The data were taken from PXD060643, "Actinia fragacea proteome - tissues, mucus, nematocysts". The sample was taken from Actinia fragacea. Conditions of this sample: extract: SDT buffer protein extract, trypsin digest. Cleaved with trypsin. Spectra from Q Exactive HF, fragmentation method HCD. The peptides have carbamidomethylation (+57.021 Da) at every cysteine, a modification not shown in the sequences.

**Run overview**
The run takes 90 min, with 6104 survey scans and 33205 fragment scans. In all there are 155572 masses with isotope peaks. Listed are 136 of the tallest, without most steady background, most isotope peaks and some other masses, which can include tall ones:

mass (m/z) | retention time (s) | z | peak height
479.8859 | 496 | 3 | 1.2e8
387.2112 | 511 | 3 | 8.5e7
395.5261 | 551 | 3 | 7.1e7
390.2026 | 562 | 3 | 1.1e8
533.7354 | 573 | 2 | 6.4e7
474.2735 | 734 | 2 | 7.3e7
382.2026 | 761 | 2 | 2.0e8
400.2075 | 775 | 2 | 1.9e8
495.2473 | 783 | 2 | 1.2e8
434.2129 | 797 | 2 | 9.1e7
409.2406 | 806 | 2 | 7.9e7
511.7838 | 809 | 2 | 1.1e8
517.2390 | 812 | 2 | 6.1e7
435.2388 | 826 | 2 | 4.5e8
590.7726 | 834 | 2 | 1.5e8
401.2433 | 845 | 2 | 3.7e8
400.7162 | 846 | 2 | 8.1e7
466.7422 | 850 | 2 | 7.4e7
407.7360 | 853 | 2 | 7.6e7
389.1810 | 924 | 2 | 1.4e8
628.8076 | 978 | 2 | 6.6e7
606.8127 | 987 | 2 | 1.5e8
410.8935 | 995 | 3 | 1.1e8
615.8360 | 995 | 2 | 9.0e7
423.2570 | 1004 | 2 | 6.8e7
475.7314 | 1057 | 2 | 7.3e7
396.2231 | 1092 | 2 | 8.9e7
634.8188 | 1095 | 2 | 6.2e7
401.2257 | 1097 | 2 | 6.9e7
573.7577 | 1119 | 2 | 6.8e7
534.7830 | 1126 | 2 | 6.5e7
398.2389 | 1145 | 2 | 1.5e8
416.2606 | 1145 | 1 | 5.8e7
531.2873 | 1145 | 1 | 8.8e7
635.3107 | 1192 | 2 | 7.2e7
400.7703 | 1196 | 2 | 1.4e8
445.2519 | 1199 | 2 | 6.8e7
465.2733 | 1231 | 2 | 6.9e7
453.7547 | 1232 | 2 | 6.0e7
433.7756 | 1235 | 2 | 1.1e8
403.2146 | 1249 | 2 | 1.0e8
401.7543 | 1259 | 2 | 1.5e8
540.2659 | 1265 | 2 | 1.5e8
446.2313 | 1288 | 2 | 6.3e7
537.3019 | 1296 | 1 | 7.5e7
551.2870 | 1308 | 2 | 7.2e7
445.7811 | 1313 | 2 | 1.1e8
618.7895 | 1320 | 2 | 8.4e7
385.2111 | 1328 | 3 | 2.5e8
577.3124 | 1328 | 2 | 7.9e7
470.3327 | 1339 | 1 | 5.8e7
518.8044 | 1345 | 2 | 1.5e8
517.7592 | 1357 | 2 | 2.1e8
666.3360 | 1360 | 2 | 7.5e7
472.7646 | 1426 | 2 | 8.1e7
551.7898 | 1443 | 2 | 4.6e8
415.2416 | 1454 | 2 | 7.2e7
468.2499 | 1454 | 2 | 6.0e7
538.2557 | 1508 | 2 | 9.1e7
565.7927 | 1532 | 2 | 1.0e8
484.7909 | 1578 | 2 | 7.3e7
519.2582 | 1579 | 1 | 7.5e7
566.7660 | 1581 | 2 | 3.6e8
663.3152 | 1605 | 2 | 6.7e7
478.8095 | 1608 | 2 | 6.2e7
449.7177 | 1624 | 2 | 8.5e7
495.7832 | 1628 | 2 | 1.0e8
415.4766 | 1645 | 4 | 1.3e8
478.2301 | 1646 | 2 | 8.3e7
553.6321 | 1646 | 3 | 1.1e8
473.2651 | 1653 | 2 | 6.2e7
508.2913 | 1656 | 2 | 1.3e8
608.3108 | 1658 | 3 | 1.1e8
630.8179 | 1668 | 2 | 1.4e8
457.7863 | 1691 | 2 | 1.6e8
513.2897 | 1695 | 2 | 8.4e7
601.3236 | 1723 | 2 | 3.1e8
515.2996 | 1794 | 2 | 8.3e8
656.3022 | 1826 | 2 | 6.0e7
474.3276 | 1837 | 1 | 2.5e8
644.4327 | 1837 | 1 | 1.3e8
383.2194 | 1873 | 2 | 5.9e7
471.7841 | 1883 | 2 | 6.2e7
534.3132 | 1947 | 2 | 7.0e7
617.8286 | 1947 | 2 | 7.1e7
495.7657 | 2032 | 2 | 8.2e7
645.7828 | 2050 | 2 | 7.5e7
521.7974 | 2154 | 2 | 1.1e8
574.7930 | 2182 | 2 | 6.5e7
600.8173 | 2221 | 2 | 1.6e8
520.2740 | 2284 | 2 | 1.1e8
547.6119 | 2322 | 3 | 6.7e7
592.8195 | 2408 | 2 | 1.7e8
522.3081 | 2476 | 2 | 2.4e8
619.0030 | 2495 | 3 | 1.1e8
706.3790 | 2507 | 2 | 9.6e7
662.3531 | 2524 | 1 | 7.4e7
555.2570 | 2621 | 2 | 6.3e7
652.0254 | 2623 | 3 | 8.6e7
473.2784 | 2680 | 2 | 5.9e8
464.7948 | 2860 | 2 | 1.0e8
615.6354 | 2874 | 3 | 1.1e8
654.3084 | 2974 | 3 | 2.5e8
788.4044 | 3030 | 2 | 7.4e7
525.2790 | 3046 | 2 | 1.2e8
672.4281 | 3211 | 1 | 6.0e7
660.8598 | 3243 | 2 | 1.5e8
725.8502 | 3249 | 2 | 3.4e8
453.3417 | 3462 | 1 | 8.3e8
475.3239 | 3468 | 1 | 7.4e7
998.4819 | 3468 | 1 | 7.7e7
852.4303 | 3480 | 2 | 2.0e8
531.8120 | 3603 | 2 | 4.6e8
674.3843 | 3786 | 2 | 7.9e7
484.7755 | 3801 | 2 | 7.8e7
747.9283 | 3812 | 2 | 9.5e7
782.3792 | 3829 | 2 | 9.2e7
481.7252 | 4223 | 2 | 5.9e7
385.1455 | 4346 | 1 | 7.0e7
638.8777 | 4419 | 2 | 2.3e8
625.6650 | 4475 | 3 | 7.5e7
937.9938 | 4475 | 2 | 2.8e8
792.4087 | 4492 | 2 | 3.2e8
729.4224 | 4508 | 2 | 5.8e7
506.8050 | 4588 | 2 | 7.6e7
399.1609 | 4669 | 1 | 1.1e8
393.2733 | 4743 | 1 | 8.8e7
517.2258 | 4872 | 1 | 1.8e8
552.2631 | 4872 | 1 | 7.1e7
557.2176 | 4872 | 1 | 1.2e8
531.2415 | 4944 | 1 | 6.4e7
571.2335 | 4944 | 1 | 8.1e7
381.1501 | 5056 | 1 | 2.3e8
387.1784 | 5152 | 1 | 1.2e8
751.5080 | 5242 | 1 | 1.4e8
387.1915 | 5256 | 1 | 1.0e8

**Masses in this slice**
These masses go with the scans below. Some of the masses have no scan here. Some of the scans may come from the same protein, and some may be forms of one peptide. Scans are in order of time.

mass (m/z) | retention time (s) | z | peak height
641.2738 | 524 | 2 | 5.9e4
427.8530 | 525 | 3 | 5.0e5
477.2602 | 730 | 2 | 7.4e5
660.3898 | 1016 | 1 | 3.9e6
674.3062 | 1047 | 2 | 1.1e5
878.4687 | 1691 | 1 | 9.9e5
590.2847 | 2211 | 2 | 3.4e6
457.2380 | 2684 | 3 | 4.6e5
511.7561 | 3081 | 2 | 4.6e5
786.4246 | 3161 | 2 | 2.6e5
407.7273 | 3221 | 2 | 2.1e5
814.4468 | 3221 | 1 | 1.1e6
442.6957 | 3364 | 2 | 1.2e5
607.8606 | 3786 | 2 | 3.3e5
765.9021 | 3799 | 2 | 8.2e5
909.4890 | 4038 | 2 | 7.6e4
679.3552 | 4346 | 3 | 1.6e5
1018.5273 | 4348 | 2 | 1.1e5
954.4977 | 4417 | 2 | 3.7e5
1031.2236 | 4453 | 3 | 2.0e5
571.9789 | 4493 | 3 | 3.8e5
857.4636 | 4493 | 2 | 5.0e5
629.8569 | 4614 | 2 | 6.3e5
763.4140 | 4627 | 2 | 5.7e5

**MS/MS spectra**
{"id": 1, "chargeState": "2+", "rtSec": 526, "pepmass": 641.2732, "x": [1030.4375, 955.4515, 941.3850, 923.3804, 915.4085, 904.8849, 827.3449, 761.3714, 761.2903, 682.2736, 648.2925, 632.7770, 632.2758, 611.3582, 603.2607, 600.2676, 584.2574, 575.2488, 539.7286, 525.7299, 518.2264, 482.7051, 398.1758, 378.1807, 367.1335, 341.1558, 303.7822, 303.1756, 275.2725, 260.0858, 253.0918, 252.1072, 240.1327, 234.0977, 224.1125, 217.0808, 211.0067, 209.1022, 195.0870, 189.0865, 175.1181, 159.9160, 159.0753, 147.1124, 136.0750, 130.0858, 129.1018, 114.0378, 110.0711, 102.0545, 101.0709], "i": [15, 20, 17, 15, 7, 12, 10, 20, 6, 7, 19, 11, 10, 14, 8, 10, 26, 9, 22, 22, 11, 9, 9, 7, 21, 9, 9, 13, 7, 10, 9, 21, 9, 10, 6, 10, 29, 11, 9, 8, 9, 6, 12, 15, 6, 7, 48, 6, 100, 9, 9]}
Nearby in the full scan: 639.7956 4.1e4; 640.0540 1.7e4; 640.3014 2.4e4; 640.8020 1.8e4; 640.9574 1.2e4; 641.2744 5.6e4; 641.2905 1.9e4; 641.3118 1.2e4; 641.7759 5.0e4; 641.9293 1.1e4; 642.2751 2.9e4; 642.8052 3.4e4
Labelled peaks: 110.0711: imm. H, 159.0753: int TG, 195.0870: int GH, 209.1022: int HA, 224.1125: a3, 234.0977: b3-H2O, 252.1072: b3, 253.0918: int HD, 341.1558: y4, 367.1335: b4, 398.1758: y5, 539.7286: b11++, 575.2488: b12++, 584.2574: y12++, 600.2676: y7, 632.2758: p-H2O++, 632.7770: p-H2O++ isotope, 682.2736: b7, 915.4085: y10, 923.3804: b10-H2O, 941.3850: b10, 1030.4375: y11
First choice: GGHDDSLTTGHAGG, probability 99%
Source protein: Superoxide dismutase [Cu-Zn] (LOC116305326, A0A6P8IYQ1, Actinia tenebrosa)

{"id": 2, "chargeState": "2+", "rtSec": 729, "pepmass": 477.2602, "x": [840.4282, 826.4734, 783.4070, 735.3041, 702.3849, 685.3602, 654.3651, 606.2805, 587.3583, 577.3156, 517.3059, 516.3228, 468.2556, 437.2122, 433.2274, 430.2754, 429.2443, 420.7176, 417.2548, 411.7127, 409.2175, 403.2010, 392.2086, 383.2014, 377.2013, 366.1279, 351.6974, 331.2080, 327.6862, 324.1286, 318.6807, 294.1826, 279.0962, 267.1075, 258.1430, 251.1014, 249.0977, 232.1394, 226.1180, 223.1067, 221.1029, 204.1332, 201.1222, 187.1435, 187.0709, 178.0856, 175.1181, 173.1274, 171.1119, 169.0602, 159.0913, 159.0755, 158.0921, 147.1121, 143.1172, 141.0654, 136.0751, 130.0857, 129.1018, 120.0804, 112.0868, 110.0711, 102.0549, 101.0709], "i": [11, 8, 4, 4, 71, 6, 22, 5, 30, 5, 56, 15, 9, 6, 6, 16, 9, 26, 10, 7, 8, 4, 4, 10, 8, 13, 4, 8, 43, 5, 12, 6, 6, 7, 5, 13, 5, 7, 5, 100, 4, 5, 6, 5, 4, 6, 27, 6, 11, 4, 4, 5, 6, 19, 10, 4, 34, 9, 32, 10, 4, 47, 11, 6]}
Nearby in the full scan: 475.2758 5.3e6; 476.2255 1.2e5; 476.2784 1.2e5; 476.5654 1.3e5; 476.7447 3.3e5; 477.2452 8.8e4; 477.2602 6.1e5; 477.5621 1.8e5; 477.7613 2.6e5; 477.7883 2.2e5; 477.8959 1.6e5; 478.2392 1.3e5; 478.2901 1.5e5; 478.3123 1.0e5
Labelled peaks: 102.0549: imm. E, 110.0711: imm. H, 112.0868: imm. R-NH3, 143.1172: a2, 158.0921: y1-NH3, 171.1119: b2, 175.1181: y1, 232.1394: y2, 318.6807: y6-H2O++, 324.1286: int GEH, 327.6862: y6++, 331.2080: y3, 383.2014: y7-H2O++, 392.2086: y7++, 409.2175: a4, 411.7127: y8-H2O++, 420.7176: y8++, 430.2754: y4, 437.2122: b4, 468.2556: p-H2O++, 517.3059: y5, 654.3651: y6, 783.4070: y7, 840.4282: y8
First choice: LGEHSVVGR, probability 99%
Source protein: Superoxide dismutase [Cu-Zn] (LOC116305326, A0A6P8IYQ1, Actinia tenebrosa)

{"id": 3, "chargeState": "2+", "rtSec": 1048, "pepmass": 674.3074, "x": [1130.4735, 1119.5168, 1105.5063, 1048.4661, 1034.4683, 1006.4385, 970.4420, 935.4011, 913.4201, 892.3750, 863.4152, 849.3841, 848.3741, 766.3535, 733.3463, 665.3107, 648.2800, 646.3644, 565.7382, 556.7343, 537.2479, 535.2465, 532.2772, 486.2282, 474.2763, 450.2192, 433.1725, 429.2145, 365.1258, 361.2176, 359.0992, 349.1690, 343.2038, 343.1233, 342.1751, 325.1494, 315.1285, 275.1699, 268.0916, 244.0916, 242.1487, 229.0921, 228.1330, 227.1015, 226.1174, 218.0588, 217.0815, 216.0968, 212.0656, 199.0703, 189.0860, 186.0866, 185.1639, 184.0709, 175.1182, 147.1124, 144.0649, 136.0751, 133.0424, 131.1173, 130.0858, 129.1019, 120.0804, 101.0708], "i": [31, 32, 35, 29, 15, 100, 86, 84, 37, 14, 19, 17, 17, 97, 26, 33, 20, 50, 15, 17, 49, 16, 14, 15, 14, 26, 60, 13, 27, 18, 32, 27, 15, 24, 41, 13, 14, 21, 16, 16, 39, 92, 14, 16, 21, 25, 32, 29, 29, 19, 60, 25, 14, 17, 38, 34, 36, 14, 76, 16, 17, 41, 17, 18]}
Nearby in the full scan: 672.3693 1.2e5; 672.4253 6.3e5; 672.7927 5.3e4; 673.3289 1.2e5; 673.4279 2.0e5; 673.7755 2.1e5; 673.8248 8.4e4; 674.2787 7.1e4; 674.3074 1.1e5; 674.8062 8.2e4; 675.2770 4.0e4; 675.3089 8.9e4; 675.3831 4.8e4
Labelled peaks: 101.0708: imm. Q, 175.1182: y1, 212.0656: b2-NH3, 229.0921: b2, 325.1494: b3-NH3, 342.1751: b3, 343.2038: y3-H2O, 361.2176: y3, 733.3463: y6, 848.3741: y7, 849.3841: y7 isotope, 935.4011: y8, 1006.4385: y9, 1119.5168: y10
First choice: NNLASDEQDSVR, probability 99%
Source protein: Serine/threonine-protein phosphatase 2A 65 kDa regulatory subunit A alpha isoform-like (LOC116298252, A0A6P8IC47, Actinia tenebrosa)

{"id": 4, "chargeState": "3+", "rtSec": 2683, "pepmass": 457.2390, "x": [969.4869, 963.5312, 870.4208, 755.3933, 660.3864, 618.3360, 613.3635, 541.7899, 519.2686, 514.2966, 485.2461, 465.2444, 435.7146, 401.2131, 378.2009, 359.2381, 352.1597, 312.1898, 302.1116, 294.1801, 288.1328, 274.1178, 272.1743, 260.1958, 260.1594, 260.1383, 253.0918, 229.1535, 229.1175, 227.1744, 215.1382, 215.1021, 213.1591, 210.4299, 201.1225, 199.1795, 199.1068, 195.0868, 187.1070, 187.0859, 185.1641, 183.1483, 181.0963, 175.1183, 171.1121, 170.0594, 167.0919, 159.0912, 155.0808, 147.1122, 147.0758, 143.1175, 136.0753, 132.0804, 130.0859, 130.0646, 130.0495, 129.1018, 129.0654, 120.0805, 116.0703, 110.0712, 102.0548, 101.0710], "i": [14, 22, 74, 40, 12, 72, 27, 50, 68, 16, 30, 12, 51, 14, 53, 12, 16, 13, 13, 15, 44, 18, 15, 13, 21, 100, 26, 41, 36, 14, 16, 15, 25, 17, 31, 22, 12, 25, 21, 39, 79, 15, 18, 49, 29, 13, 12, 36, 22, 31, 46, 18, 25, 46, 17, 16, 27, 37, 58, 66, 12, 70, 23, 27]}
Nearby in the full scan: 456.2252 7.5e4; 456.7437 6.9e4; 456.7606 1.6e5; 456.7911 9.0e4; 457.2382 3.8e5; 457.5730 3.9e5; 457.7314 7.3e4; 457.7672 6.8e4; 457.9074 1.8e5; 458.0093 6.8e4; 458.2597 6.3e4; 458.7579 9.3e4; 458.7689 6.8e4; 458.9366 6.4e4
Labelled peaks: 110.0712: imm. H, 159.0912: imm. W, 175.1183: y1, 260.1383: y4++, 288.1328: b2, 352.1597: int VDH, 359.2381: y3, 378.2009: y6++, 401.2131: b3, 435.7146: y7++, 465.2444: int LVDH, 485.2461: y8++, 519.2686: y4, 541.7899: y9++, 618.3360: y5, 755.3933: y6, 870.4208: y7, 969.4869: y8
First choice: TWLVDHVCAIR, probability 99%
Source protein: Serine/threonine-protein phosphatase 2A 65 kDa regulatory subunit A alpha isoform-like (LOC116298252, A0A6P8IC47, Actinia tenebrosa)

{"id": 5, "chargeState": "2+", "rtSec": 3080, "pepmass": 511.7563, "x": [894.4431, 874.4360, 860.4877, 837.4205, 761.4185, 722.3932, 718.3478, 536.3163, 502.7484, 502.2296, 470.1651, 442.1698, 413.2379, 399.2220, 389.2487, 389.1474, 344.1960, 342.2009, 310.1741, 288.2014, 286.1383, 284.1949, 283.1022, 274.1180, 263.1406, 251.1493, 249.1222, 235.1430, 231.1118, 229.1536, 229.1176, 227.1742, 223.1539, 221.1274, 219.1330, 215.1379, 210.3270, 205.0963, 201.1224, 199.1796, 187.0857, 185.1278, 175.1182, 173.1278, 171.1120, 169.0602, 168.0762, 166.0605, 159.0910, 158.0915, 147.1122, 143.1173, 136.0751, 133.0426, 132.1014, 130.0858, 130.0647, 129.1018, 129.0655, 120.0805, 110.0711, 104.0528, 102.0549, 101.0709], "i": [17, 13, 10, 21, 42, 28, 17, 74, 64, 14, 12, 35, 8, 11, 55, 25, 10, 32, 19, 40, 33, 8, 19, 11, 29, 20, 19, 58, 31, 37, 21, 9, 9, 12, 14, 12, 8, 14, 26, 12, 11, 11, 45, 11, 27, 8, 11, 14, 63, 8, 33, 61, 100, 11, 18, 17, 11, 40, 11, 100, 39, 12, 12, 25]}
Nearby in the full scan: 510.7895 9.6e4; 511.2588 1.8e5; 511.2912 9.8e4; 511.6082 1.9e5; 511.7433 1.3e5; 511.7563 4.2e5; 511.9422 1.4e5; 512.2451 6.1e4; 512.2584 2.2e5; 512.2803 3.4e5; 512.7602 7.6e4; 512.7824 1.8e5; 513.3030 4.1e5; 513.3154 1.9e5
Labelled peaks: 101.0709: a1, 120.0805: imm. F, 158.0915: a2, 159.0910: imm. W, 168.0762: b2-H2O, 169.0602: b2-NH3, 175.1182: y1, 283.1022: b3-H2O, 288.2014: y2, 389.2487: y3, 470.1651: b4-NH3, 502.7484: p-H2O++, 536.3163: y4, 722.3932: y5, 837.4205: y6, 894.4431: y7
First choice: QGDWFTLR, probability 99%
Source protein: Serine/threonine-protein phosphatase 2A 65 kDa regulatory subunit A alpha isoform-like (LOC116298252, A0A6P8IC47, Actinia tenebrosa)

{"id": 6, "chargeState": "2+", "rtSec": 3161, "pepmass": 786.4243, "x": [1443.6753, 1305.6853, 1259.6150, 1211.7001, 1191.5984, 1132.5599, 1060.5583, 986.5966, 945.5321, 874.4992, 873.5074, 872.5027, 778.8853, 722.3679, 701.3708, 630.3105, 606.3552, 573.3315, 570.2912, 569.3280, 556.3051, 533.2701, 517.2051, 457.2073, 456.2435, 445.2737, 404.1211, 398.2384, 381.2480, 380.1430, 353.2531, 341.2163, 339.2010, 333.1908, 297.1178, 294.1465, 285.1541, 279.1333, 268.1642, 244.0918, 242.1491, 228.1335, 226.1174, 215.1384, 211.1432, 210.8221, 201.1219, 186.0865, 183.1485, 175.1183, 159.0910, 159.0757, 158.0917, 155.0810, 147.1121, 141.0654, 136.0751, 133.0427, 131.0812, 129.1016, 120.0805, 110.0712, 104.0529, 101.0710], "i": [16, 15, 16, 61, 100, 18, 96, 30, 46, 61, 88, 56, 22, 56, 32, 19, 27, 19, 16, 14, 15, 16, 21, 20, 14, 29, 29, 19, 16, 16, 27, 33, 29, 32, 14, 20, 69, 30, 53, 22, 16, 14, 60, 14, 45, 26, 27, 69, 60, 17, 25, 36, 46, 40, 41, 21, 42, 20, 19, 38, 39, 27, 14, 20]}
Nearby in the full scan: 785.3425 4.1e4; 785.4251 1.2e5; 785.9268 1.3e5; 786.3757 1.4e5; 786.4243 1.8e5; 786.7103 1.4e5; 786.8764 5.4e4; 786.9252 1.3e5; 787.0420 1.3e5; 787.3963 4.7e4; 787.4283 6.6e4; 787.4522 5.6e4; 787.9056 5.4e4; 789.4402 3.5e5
Labelled peaks: 101.0710: imm. Q, 104.0529: imm. M, 129.1016: y1-H2O, 147.1121: y1, 268.1642: b3, 353.2531: a4, 381.2480: b4, 445.2737: y4, 457.2073: int PLMD, 556.3051: y5-NH3, 573.3315: y5, 701.3708: y13++, 874.4992: y8, 945.5321: y9, 1060.5583: y10, 1191.5984: y11
First choice: IGPLMDASTIQGQIK, probability 99%
Source protein: Serine/threonine-protein phosphatase 2A 65 kDa regulatory subunit A alpha isoform-like (LOC116298252, A0A6P8IC47, Actinia tenebrosa)

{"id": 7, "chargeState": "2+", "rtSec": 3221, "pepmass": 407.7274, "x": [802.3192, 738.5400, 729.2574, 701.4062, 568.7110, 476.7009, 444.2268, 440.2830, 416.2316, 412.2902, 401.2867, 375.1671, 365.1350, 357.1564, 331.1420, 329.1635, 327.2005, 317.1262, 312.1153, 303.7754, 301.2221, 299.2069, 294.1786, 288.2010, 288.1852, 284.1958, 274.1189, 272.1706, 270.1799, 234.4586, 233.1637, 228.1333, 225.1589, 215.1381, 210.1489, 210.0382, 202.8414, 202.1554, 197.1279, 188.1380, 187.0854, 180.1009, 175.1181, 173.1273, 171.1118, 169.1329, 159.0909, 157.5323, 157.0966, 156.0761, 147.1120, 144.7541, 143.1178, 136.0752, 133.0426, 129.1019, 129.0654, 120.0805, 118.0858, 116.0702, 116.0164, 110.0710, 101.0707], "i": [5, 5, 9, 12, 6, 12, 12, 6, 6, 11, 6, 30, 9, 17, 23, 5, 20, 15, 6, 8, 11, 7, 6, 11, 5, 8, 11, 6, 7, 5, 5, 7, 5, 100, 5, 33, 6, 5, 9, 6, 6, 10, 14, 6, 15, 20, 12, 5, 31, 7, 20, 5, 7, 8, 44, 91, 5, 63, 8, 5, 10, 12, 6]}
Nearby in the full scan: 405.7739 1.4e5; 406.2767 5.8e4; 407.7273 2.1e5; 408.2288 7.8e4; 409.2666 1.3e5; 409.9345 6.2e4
Labelled peaks: 118.0858: y1, 129.1019: a2, 133.0426: imm. C(cam), 157.0966: b2, 197.1279: y2-H2O, 215.1381: y2, 270.1799: b3, 284.1958: int IGI, 299.2069: a4, 327.2005: b4, 331.1420: int GIC, 357.1564: y3-H2O, 375.1671: y3, 412.2902: a5, 440.2830: b5, 444.2268: int IGIC
First choice: GVIGICPV, probability 99%
Source protein: Superoxide dismutase [Cu-Zn] (LOC116305326, A0A6P8IYQ1, Actinia tenebrosa)

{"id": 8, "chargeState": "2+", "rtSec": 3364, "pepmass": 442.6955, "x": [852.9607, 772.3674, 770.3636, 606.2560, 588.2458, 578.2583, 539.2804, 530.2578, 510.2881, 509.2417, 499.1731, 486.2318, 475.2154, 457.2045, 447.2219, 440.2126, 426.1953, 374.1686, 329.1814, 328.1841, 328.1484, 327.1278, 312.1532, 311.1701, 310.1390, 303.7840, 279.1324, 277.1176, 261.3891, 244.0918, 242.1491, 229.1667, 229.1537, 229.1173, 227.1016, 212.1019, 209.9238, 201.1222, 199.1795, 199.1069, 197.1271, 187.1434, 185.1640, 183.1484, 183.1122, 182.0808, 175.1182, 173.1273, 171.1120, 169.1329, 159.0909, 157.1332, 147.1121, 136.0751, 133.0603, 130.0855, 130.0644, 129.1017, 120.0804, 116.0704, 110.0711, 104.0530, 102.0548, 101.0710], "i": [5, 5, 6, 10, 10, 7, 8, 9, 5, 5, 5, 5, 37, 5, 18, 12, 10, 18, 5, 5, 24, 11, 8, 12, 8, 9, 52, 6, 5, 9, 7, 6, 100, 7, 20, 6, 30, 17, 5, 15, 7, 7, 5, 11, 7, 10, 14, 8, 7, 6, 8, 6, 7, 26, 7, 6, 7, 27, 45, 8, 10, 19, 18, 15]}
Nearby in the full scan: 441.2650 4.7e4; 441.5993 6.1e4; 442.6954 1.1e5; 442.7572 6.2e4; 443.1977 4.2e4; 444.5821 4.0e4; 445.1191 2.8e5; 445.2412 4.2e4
Labelled peaks: 102.0548: imm. E, 104.0530: imm. M, 120.0804: imm. F, 136.0751: imm. Y, 171.1120: a2, 182.0808: y1, 199.1069: b2, 279.1324: y2, 310.1390: b3-H2O, 328.1484: b3, 374.1686: int PEF, 447.2219: a4, 457.2045: b4-H2O, 475.2154: b4, 578.2583: a5, 588.2458: b5-H2O, 606.2560: b5
First choice: TPEFMPY, probability 95%
Source protein: MAGUK p55 subfamily member 6-like isoform X1 (LOC116295784, A0A6P8HW41, Actinia tenebrosa)

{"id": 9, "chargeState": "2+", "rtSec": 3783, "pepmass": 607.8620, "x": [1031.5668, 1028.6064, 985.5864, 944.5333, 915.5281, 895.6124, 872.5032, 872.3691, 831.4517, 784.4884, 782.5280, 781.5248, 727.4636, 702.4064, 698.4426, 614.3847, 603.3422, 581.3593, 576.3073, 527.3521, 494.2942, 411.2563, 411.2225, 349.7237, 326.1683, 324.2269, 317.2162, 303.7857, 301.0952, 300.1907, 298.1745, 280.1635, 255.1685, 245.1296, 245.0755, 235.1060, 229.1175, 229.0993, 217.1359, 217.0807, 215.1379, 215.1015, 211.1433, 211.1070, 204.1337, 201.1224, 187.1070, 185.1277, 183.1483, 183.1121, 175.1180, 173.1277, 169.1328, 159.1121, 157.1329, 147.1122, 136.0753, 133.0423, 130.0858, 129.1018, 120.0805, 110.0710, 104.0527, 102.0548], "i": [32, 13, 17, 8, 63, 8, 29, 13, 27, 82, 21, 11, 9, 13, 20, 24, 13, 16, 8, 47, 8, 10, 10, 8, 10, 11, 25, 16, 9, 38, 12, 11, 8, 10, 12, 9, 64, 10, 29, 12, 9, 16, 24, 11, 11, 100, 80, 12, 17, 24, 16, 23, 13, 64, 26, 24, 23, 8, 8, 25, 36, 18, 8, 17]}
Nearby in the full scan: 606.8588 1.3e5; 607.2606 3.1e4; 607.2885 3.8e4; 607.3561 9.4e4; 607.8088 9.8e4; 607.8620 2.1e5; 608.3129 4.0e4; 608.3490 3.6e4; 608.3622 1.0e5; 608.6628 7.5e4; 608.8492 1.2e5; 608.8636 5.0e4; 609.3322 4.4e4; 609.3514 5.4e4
Labelled peaks: 104.0527: imm. M, 129.1018: y1-H2O, 130.0858: y1-NH3, 147.1122: y1, 159.1121: a2, 187.1070: b2, 204.1337: y2, 280.1635: int LSP-H2O, 298.1745: int LSP, 300.1907: b3, 317.2162: y3, 324.2269: int PLL, 411.2563: int LSPL, 527.3521: y5, 614.3847: y6, 727.4636: y7, 784.4884: y8, 915.5281: y9, 1028.6064: y10
First choice: SVIMGLSPLLGK, probability 99%
Source protein: Serine/threonine-protein phosphatase 2A 65 kDa regulatory subunit A alpha isoform-like (LOC116298252, A0A6P8IC47, Actinia tenebrosa)

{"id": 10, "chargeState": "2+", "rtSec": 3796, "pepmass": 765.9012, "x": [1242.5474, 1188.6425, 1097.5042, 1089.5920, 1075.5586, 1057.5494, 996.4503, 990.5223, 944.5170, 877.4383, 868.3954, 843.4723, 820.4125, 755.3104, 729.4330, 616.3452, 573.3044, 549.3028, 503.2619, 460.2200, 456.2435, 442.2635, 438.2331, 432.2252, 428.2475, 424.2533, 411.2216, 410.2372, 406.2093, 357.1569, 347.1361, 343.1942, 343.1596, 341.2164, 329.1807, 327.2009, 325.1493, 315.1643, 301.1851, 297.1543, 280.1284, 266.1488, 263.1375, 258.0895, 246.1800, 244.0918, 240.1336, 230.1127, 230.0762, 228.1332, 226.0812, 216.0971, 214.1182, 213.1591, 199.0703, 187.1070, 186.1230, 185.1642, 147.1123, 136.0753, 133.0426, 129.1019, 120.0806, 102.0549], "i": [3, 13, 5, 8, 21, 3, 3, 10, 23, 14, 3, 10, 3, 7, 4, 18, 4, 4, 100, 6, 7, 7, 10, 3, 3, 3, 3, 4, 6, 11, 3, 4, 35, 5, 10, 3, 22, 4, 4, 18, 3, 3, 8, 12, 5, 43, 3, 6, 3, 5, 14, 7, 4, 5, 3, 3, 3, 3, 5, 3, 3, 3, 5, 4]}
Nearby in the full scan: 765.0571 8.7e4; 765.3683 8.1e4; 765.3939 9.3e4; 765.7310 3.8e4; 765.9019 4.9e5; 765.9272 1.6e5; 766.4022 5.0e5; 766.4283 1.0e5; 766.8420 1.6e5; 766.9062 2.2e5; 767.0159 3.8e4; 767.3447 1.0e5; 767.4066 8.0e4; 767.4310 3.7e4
Labelled peaks: 102.0549: a1, 129.1019: y1-H2O, 133.0426: imm. C(cam), 147.1123: y1, 185.1642: int VL-CO, 186.1230: int NV-CO, 213.1591: int VL, 214.1182: int NV, 216.0971: a2, 226.0812: b2-H2O, 228.1332: int NI, 244.0918: b2, 246.1800: y2, 258.0895: int PC, 315.1643: a3, 325.1493: b3-H2O, 327.2009: int NVL, 329.1807: int TNI, 341.2164: int NIL, 343.1596: b3, 347.1361: int MTN, 357.1569: int PCV, 406.2093: y3, 428.2475: a4, 438.2331: b4-H2O, 442.2635: int TNIL, 456.2435: b4, 460.2200: int LMTN, 503.2619: y4, 616.3452: y5, 729.4330: y6, 843.4723: y7, 944.5170: y8, 1057.5494: y9-H2O, 1075.5586: y9, 1188.6425: y10
First choice: ENVLMTNILPCVK, probability 99%
Source protein: Serine/threonine-protein phosphatase 2A 65 kDa regulatory subunit A alpha isoform-like (LOC116298252, A0A6P8IC47, Actinia tenebrosa)

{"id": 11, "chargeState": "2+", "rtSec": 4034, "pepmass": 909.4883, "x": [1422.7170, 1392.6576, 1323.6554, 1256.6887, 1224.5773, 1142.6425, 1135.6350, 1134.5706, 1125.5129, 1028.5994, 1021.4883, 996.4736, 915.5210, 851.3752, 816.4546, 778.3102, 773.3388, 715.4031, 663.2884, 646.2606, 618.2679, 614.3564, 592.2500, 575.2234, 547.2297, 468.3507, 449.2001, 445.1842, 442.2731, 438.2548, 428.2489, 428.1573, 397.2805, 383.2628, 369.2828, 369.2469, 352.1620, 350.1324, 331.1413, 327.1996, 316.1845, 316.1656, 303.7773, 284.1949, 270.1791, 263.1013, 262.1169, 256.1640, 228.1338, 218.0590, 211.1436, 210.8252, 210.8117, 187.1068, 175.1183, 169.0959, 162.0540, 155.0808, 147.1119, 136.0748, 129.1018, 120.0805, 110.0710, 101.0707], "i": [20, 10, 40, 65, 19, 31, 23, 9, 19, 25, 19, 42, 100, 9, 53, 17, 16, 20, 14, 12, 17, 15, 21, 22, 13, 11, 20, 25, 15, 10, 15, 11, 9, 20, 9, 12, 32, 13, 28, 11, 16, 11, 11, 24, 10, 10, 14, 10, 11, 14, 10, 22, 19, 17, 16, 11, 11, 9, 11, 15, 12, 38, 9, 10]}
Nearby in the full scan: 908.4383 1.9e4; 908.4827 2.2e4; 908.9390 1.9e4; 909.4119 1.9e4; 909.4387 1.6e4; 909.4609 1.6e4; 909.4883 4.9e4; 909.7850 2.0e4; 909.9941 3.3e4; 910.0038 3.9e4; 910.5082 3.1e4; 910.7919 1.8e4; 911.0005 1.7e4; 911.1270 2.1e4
Labelled peaks: 120.0805: imm. F, 169.0959: b2-H2O, 175.1183: y1, 187.1068: b2, 316.1656: b3-H2O, 327.1996: int NIV, 350.1324: int SFD, 428.2489: int NIVT, 442.2731: y4, 449.2001: b4, 614.3564: y6, 715.4031: y7, 773.3388: b7-NH3, 816.4546: y8, 915.5210: y9, 1028.5994: y10, 1142.6425: y11, 1256.6887: y12
First choice: VSFDINNIVTTTAGPIR, probability 99%
Source protein: Uncharacterized protein LOC116305862 (LOC116305862, A0A6P8IX77, Actinia tenebrosa)

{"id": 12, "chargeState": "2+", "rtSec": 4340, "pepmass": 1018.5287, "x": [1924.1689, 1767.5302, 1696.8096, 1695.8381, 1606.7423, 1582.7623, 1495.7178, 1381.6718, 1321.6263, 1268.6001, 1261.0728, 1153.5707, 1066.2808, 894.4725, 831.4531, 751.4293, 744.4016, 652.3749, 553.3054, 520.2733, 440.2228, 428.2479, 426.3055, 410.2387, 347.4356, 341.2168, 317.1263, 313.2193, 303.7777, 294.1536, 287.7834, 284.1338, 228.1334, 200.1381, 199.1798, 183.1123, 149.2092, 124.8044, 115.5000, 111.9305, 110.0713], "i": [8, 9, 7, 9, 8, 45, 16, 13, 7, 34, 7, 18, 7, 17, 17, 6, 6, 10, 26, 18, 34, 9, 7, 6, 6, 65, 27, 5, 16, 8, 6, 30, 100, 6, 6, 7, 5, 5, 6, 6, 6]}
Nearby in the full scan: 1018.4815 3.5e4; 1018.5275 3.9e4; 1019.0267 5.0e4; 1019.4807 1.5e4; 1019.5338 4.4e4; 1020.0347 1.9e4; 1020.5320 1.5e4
Labelled peaks: 110.0713: imm. H, 200.1381: a2, 228.1334: b2, 284.1338: y2, 294.1536: int GVH, 313.2193: a3, 341.2168: b3, 428.2479: int NIIS, 440.2228: y4, 553.3054: y5, 652.3749: y6, 751.4293: b7-NH3, 894.4725: y8, 1153.5707: y10, 1268.6001: y11, 1381.6718: y12, 1495.7178: y13, 1582.7623: y14, 1695.8381: y15
First choice: LNIISNLDCVNQVIGVHQ, probability 99%
Source protein: Serine/threonine-protein phosphatase 2A 65 kDa regulatory subunit A alpha isoform-like (LOC116298252, A0A6P8IC47, Actinia tenebrosa)

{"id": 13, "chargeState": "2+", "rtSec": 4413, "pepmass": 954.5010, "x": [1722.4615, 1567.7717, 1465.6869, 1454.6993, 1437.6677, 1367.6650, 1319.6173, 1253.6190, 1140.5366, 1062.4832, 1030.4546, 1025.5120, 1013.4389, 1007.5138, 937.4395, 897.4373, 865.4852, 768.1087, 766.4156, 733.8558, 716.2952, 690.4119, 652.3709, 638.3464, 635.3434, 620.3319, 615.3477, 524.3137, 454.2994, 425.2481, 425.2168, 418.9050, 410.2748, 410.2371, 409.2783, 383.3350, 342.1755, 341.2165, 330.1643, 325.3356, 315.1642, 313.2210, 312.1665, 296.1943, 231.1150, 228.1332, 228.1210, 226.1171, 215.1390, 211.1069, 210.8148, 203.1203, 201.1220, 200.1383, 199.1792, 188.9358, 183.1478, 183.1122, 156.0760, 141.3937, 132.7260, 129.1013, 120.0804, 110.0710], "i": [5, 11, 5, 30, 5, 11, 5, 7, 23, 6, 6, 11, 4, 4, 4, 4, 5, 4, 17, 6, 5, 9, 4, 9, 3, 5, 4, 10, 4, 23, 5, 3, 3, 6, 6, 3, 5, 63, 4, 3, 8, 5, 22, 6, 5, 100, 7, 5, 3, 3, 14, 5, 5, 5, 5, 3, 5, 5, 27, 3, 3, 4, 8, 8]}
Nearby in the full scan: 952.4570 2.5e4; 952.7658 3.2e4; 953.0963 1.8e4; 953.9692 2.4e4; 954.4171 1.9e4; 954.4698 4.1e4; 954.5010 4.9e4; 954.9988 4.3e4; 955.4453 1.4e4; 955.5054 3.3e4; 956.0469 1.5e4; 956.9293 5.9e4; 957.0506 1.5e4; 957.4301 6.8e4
Compared with scan 12, the neutral mass is about 128.06 Da lighter. The peaks in common include scan 12's b2 and b3. Moved by the same mass: that scan's y2 to 156.0760 (y1 here), y4 to 312.1665 (y3 here), y5 to 425.2481 (y4 here), y6 to 524.3137 (y5 here), y8 to 766.4156 (y7 here).
Labelled peaks: 110.0710: imm. H, 156.0760: y1, 183.1122: int IS-H2O, 200.1383: a2, 201.1220: int IS, 211.1069: b2-NH3, 228.1332: b2, 312.1665: y3, 313.2210: a3, 315.1642: int ISN, 341.2165: b3, 342.1755: int VNQ, 425.2481: y4, 454.2994: b4, 524.3137: y5, 635.3434: y6-NH3, 638.3464: b6-NH3, 652.3709: y6, 766.4156: y7, 865.4852: y8, 1025.5120: y9, 1140.5366: y10, 1253.6190: y11, 1367.6650: y12, 1437.6677: y13-NH3, 1454.6993: y13, 1567.7717: y14
First choice: LNIISNLDCVNQVIGVH, probability 99%
Source protein: Serine/threonine-protein phosphatase 2A 65 kDa regulatory subunit A alpha isoform-like (LOC116298252, A0A6P8IC47, Actinia tenebrosa)

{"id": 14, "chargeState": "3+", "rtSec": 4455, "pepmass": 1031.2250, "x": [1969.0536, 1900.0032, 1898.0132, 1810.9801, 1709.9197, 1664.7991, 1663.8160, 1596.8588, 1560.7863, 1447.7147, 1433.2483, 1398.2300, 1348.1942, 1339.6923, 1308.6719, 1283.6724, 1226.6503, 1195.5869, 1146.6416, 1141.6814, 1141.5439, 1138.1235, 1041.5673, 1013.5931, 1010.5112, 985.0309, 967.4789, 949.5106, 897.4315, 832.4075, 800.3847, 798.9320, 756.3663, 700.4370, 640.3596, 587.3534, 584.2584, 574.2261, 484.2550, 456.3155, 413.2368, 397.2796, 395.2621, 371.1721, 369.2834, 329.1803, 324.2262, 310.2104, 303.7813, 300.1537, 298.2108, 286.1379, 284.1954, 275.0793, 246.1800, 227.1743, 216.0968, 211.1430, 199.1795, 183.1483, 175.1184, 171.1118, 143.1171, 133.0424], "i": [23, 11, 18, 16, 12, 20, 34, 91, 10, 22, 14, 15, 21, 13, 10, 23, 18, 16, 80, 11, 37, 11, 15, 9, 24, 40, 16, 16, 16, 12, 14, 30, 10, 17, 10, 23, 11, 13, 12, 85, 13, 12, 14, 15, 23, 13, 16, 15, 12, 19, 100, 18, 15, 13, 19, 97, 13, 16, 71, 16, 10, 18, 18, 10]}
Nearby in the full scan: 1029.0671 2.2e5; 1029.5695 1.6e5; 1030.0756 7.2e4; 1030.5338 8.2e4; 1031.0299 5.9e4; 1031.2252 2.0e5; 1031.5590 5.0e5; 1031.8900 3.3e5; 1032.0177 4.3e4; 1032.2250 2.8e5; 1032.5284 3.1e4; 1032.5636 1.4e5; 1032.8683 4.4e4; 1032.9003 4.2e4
Labelled peaks: 133.0424: imm. C(cam), 143.1171: int AV-CO, 171.1118: int AV, 183.1483: int PL-CO, 199.1795: a2, 211.1430: int PL, 227.1743: b2, 246.1800: y2, 275.0793: int NC, 284.1954: int LAV, 298.2108: b3, 300.1537: int AVE, 310.2104: int PIV, 324.2262: int PLI, 329.1803: int KEA, 369.2834: a4, 371.1721: int CPL, 395.2621: int PLIA, 397.2796: b4, 413.2368: int LAVE, 456.3155: y4, 484.2550: int CPLI, 584.2584: int PNEDK, 587.3534: y5, 640.3596: b6, 700.4370: y6, 798.9320: y14++, 800.3847: b7, 897.4315: b8, 949.5106: y17++, 985.0309: y18++, 1010.5112: b9, 1013.5931: y9, 1041.5673: y19++, 1138.1235: y21-NH3++, 1141.6814: y10, 1146.6416: y21++, 1226.6503: y22++, 1283.6724: y23++, 1339.6923: y24-NH3++, 1348.1942: y24++, 1433.2483: y26++, 1596.8588: y14, 1709.9197: y15, 1810.9801: y16, 1898.0132: y17, 1969.0536: y18
First choice: ILAVENCPLIASTLPNEDKEALLMPIVK, probability 99%
Source protein: Serine/threonine-protein phosphatase 2A 65 kDa regulatory subunit A alpha isoform-like (LOC116298252, A0A6P8IC47, Actinia tenebrosa)

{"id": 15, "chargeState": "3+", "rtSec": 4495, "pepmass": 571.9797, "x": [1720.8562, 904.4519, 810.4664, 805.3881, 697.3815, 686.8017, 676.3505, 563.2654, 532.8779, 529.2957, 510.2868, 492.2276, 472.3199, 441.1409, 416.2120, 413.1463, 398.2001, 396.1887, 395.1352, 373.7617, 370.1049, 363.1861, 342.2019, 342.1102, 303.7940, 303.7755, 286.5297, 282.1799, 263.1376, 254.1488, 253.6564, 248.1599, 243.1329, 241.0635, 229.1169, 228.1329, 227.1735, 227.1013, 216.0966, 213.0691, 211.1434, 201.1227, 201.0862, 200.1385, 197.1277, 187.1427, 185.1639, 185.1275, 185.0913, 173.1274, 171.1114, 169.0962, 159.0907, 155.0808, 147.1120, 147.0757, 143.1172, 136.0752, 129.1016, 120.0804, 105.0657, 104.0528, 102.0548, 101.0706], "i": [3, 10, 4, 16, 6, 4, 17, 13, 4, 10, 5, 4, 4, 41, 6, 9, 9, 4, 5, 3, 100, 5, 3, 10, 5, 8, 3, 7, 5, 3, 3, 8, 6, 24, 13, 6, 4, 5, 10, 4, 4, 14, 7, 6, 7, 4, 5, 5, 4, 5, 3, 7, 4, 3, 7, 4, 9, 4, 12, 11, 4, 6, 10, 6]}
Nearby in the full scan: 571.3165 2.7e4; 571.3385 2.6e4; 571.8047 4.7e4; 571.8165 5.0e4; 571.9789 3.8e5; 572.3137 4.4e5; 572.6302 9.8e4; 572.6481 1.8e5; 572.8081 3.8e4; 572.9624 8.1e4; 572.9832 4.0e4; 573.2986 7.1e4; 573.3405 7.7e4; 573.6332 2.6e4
Labelled peaks: 101.0706: imm. Q, 102.0548: imm. E, 129.1016: y1-H2O, 147.1120: y1, 216.0966: b2, 248.1599: y2, 282.1799: int LPA, 342.2019: int IVE, 363.1861: y3, 398.2001: b4-H2O, 416.2120: b4, 492.2276: y4, 510.2868: int PAIVE, 529.2957: b5, 563.2654: y5, 676.3505: y6, 697.3815: b7, 805.3881: y7, 810.4664: b8, 904.4519: y8
First choice: SQSLLPAIVELAEDTK, probability 99%
Source protein: Serine/threonine-protein phosphatase 2A 65 kDa regulatory subunit A alpha isoform-like (LOC116298252, A0A6P8IC47, Actinia tenebrosa)

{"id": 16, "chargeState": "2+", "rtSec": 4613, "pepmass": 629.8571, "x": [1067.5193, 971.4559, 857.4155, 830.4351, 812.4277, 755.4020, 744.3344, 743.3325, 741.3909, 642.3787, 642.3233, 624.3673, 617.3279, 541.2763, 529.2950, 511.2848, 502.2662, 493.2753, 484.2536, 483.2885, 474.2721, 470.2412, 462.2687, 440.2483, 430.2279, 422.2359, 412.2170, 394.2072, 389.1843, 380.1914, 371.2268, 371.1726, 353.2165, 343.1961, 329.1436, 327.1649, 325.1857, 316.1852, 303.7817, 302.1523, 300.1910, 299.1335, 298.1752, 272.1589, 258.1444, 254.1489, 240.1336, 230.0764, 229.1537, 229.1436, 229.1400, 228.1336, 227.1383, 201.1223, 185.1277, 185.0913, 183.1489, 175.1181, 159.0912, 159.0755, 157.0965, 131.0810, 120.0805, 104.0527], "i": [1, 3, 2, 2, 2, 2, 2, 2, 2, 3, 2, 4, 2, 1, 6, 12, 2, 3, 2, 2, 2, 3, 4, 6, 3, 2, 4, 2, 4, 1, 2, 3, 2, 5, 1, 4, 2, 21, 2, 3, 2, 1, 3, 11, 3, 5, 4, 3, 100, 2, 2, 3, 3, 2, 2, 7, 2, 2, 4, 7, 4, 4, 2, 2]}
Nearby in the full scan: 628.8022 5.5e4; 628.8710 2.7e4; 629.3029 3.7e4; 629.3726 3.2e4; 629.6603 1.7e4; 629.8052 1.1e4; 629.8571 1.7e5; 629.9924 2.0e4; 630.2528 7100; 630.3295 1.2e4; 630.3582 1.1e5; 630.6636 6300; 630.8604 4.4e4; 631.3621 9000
Labelled peaks: 104.0527: imm. M, 131.0810: a2, 157.0965: int SP-CO, 159.0755: b2, 185.0913: int SP, 185.1277: int AL, 201.1223: int LS, 229.1537: y2, 240.1336: int ASV-H2O, 254.1489: b3-H2O, 258.1444: int ASV, 272.1589: b3, 298.1752: y3-H2O, 300.1910: int SVI, 302.1523: int IMG, 316.1852: y3, 325.1857: b4-H2O, 343.1961: b4, 371.2268: int LASV, 389.1843: int MGLS, 412.2170: b5-H2O, 430.2279: b5, 511.2848: b6-H2O, 529.2950: b6, 617.3279: y6, 624.3673: b7-H2O, 642.3787: b7, 755.4020: b8-H2O, 812.4277: b9-H2O, 830.4351: b9
First choice: SALASVIMGLSPL, probability 99%
Source protein: Serine/threonine-protein phosphatase 2A 65 kDa regulatory subunit A alpha isoform-like (LOC116298252, A0A6P8IC47, Actinia tenebrosa)

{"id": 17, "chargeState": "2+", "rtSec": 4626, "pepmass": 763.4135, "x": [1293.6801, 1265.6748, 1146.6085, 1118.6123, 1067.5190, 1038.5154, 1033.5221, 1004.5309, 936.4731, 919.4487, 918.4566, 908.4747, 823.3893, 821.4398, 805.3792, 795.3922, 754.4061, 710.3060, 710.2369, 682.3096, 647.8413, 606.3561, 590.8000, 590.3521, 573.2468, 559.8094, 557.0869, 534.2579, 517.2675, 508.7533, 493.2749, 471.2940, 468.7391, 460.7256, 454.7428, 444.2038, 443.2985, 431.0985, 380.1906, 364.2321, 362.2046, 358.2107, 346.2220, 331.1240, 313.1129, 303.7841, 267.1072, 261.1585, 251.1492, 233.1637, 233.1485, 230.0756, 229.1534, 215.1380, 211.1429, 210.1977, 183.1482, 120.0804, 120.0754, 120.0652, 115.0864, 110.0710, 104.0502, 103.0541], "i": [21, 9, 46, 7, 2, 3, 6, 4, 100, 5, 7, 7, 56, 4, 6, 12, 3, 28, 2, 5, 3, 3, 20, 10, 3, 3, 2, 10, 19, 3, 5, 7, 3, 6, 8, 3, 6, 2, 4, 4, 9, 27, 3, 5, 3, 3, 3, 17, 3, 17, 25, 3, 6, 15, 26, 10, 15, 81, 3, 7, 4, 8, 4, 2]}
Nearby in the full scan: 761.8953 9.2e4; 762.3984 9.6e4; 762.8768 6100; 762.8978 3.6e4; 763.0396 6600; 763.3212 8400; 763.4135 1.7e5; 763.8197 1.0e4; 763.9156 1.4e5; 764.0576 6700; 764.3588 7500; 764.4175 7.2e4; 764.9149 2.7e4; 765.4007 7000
Labelled peaks: 110.0710: imm. H, 120.0652: y1, 120.0804: imm. F, 183.1482: int LP-CO, 211.1429: int LP, 215.1380: y2-H2O, 230.0756: b2, 233.1485: y2, 233.1637: int LF-CO, 251.1492: int HL, 261.1585: int LF, 267.1072: int EH, 313.1129: b3-H2O, 331.1240: b3, 358.2107: int PLF, 362.2046: y3-H2O, 364.2321: int HLL, 380.1906: int IEH, 444.2038: b4, 468.7391: b8++, 471.2940: int LPLF, 493.2749: int IEHL, 508.7533: b9-NH3++, 517.2675: b9++, 573.2468: b5, 590.3521: y5, 682.3096: a6, 710.3060: b6, 754.4061: p-H2O++, 795.3922: a7, 805.3792: b7-H2O, 823.3893: b7, 908.4747: a8, 918.4566: b8-H2O, 919.4487: b8-NH3, 936.4731: b8, 1033.5221: b9, 1118.6123: a10, 1146.6085: b10, 1265.6748: a11, 1293.6801: b11
First choice: DNTIEHLLPLFLT, probability 99%
Source protein: Serine/threonine-protein phosphatase 2A 65 kDa regulatory subunit A alpha isoform-like (LOC116298252, A0A6P8IC47, Actinia tenebrosa)

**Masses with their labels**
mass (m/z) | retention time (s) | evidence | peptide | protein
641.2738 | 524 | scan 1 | GGHDDSLTTGHAGG | Superoxide dismutase [Cu-Zn] (A0A6P8IYQ1)
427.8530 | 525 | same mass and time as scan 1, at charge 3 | GGHDDSLTTGHAGG | Superoxide dismutase [Cu-Zn] (A0A6P8IYQ1)
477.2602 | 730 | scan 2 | LGEHSVVGR | Superoxide dismutase [Cu-Zn] (A0A6P8IYQ1)
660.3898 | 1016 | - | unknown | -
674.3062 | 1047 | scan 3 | NNLASDEQDSVR | Serine/threonine-protein phosphatase 2A 65 kDa regulatory subunit A alpha isoform-like (A0A6P8IC47)
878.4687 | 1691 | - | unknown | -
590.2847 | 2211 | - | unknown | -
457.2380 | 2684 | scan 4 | TWLVDHVCAIR | Serine/threonine-protein phosphatase 2A 65 kDa regulatory subunit A alpha isoform-like (A0A6P8IC47)
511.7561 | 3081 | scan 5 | QGDWFTLR | Serine/threonine-protein phosphatase 2A 65 kDa regulatory subunit A alpha isoform-like (A0A6P8IC47)
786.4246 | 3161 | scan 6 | IGPLMDASTIQGQIK | Serine/threonine-protein phosphatase 2A 65 kDa regulatory subunit A alpha isoform-like (A0A6P8IC47)
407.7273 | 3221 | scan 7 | GVIGICPV | Superoxide dismutase [Cu-Zn] (A0A6P8IYQ1)
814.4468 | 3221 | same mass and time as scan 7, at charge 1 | GVIGICPV | Superoxide dismutase [Cu-Zn] (A0A6P8IYQ1)
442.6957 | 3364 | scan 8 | TPEFMPY | MAGUK p55 subfamily member 6-like isoform X1 (A0A6P8HW41)
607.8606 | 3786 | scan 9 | SVIMGLSPLLGK | Serine/threonine-protein phosphatase 2A 65 kDa regulatory subunit A alpha isoform-like (A0A6P8IC47)
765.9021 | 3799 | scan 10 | ENVLMTNILPCVK | Serine/threonine-protein phosphatase 2A 65 kDa regulatory subunit A alpha isoform-like (A0A6P8IC47)
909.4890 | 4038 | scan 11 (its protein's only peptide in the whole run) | VSFDINNIVTTTAGPIR | Uncharacterized protein LOC116305862 (A0A6P8IX77) (rests on one peptide)
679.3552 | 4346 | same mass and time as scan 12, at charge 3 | LNIISNLDCVNQVIGVHQ | Serine/threonine-protein phosphatase 2A 65 kDa regulatory subunit A alpha isoform-like (A0A6P8IC47)
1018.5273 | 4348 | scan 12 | LNIISNLDCVNQVIGVHQ | Serine/threonine-protein phosphatase 2A 65 kDa regulatory subunit A alpha isoform-like (A0A6P8IC47)
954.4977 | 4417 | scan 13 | LNIISNLDCVNQVIGVH | Serine/threonine-protein phosphatase 2A 65 kDa regulatory subunit A alpha isoform-like (A0A6P8IC47)
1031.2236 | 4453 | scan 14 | ILAVENCPLIASTLPNEDKEALLMPIVK | Serine/threonine-protein phosphatase 2A 65 kDa regulatory subunit A alpha isoform-like (A0A6P8IC47)
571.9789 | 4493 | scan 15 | SQSLLPAIVELAEDTK | Serine/threonine-protein phosphatase 2A 65 kDa regulatory subunit A alpha isoform-like (A0A6P8IC47)
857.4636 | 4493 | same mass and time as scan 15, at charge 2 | SQSLLPAIVELAEDTK | Serine/threonine-protein phosphatase 2A 65 kDa regulatory subunit A alpha isoform-like (A0A6P8IC47)
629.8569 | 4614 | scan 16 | SALASVIMGLSPL | Serine/threonine-protein phosphatase 2A 65 kDa regulatory subunit A alpha isoform-like (A0A6P8IC47)
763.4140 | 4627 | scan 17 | DNTIEHLLPLFLT | Serine/threonine-protein phosphatase 2A 65 kDa regulatory subunit A alpha isoform-like (A0A6P8IC47)

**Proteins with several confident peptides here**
- Scans 1, 2 and 7: 3 peptides of Superoxide dismutase [Cu-Zn] (LOC116305326, A0A6P8IYQ1, Actinia tenebrosa). These scans cover residues 106-114, 128-141 and 146-153 of its 153 residues.
- Scans 3, 4, 5, 6, 9, 10, 12, 13, 14, 15, 16 and 17: 12 peptides of Serine/threonine-protein phosphatase 2A 65 kDa regulatory subunit A alpha isoform-like (LOC116298252, A0A6P8IC47, Actinia tenebrosa). These scans cover residues 137-144, 210-249, 319-331, 343-371, 382-399, 401-416, 449-459 and 547-561 of its 586 residues.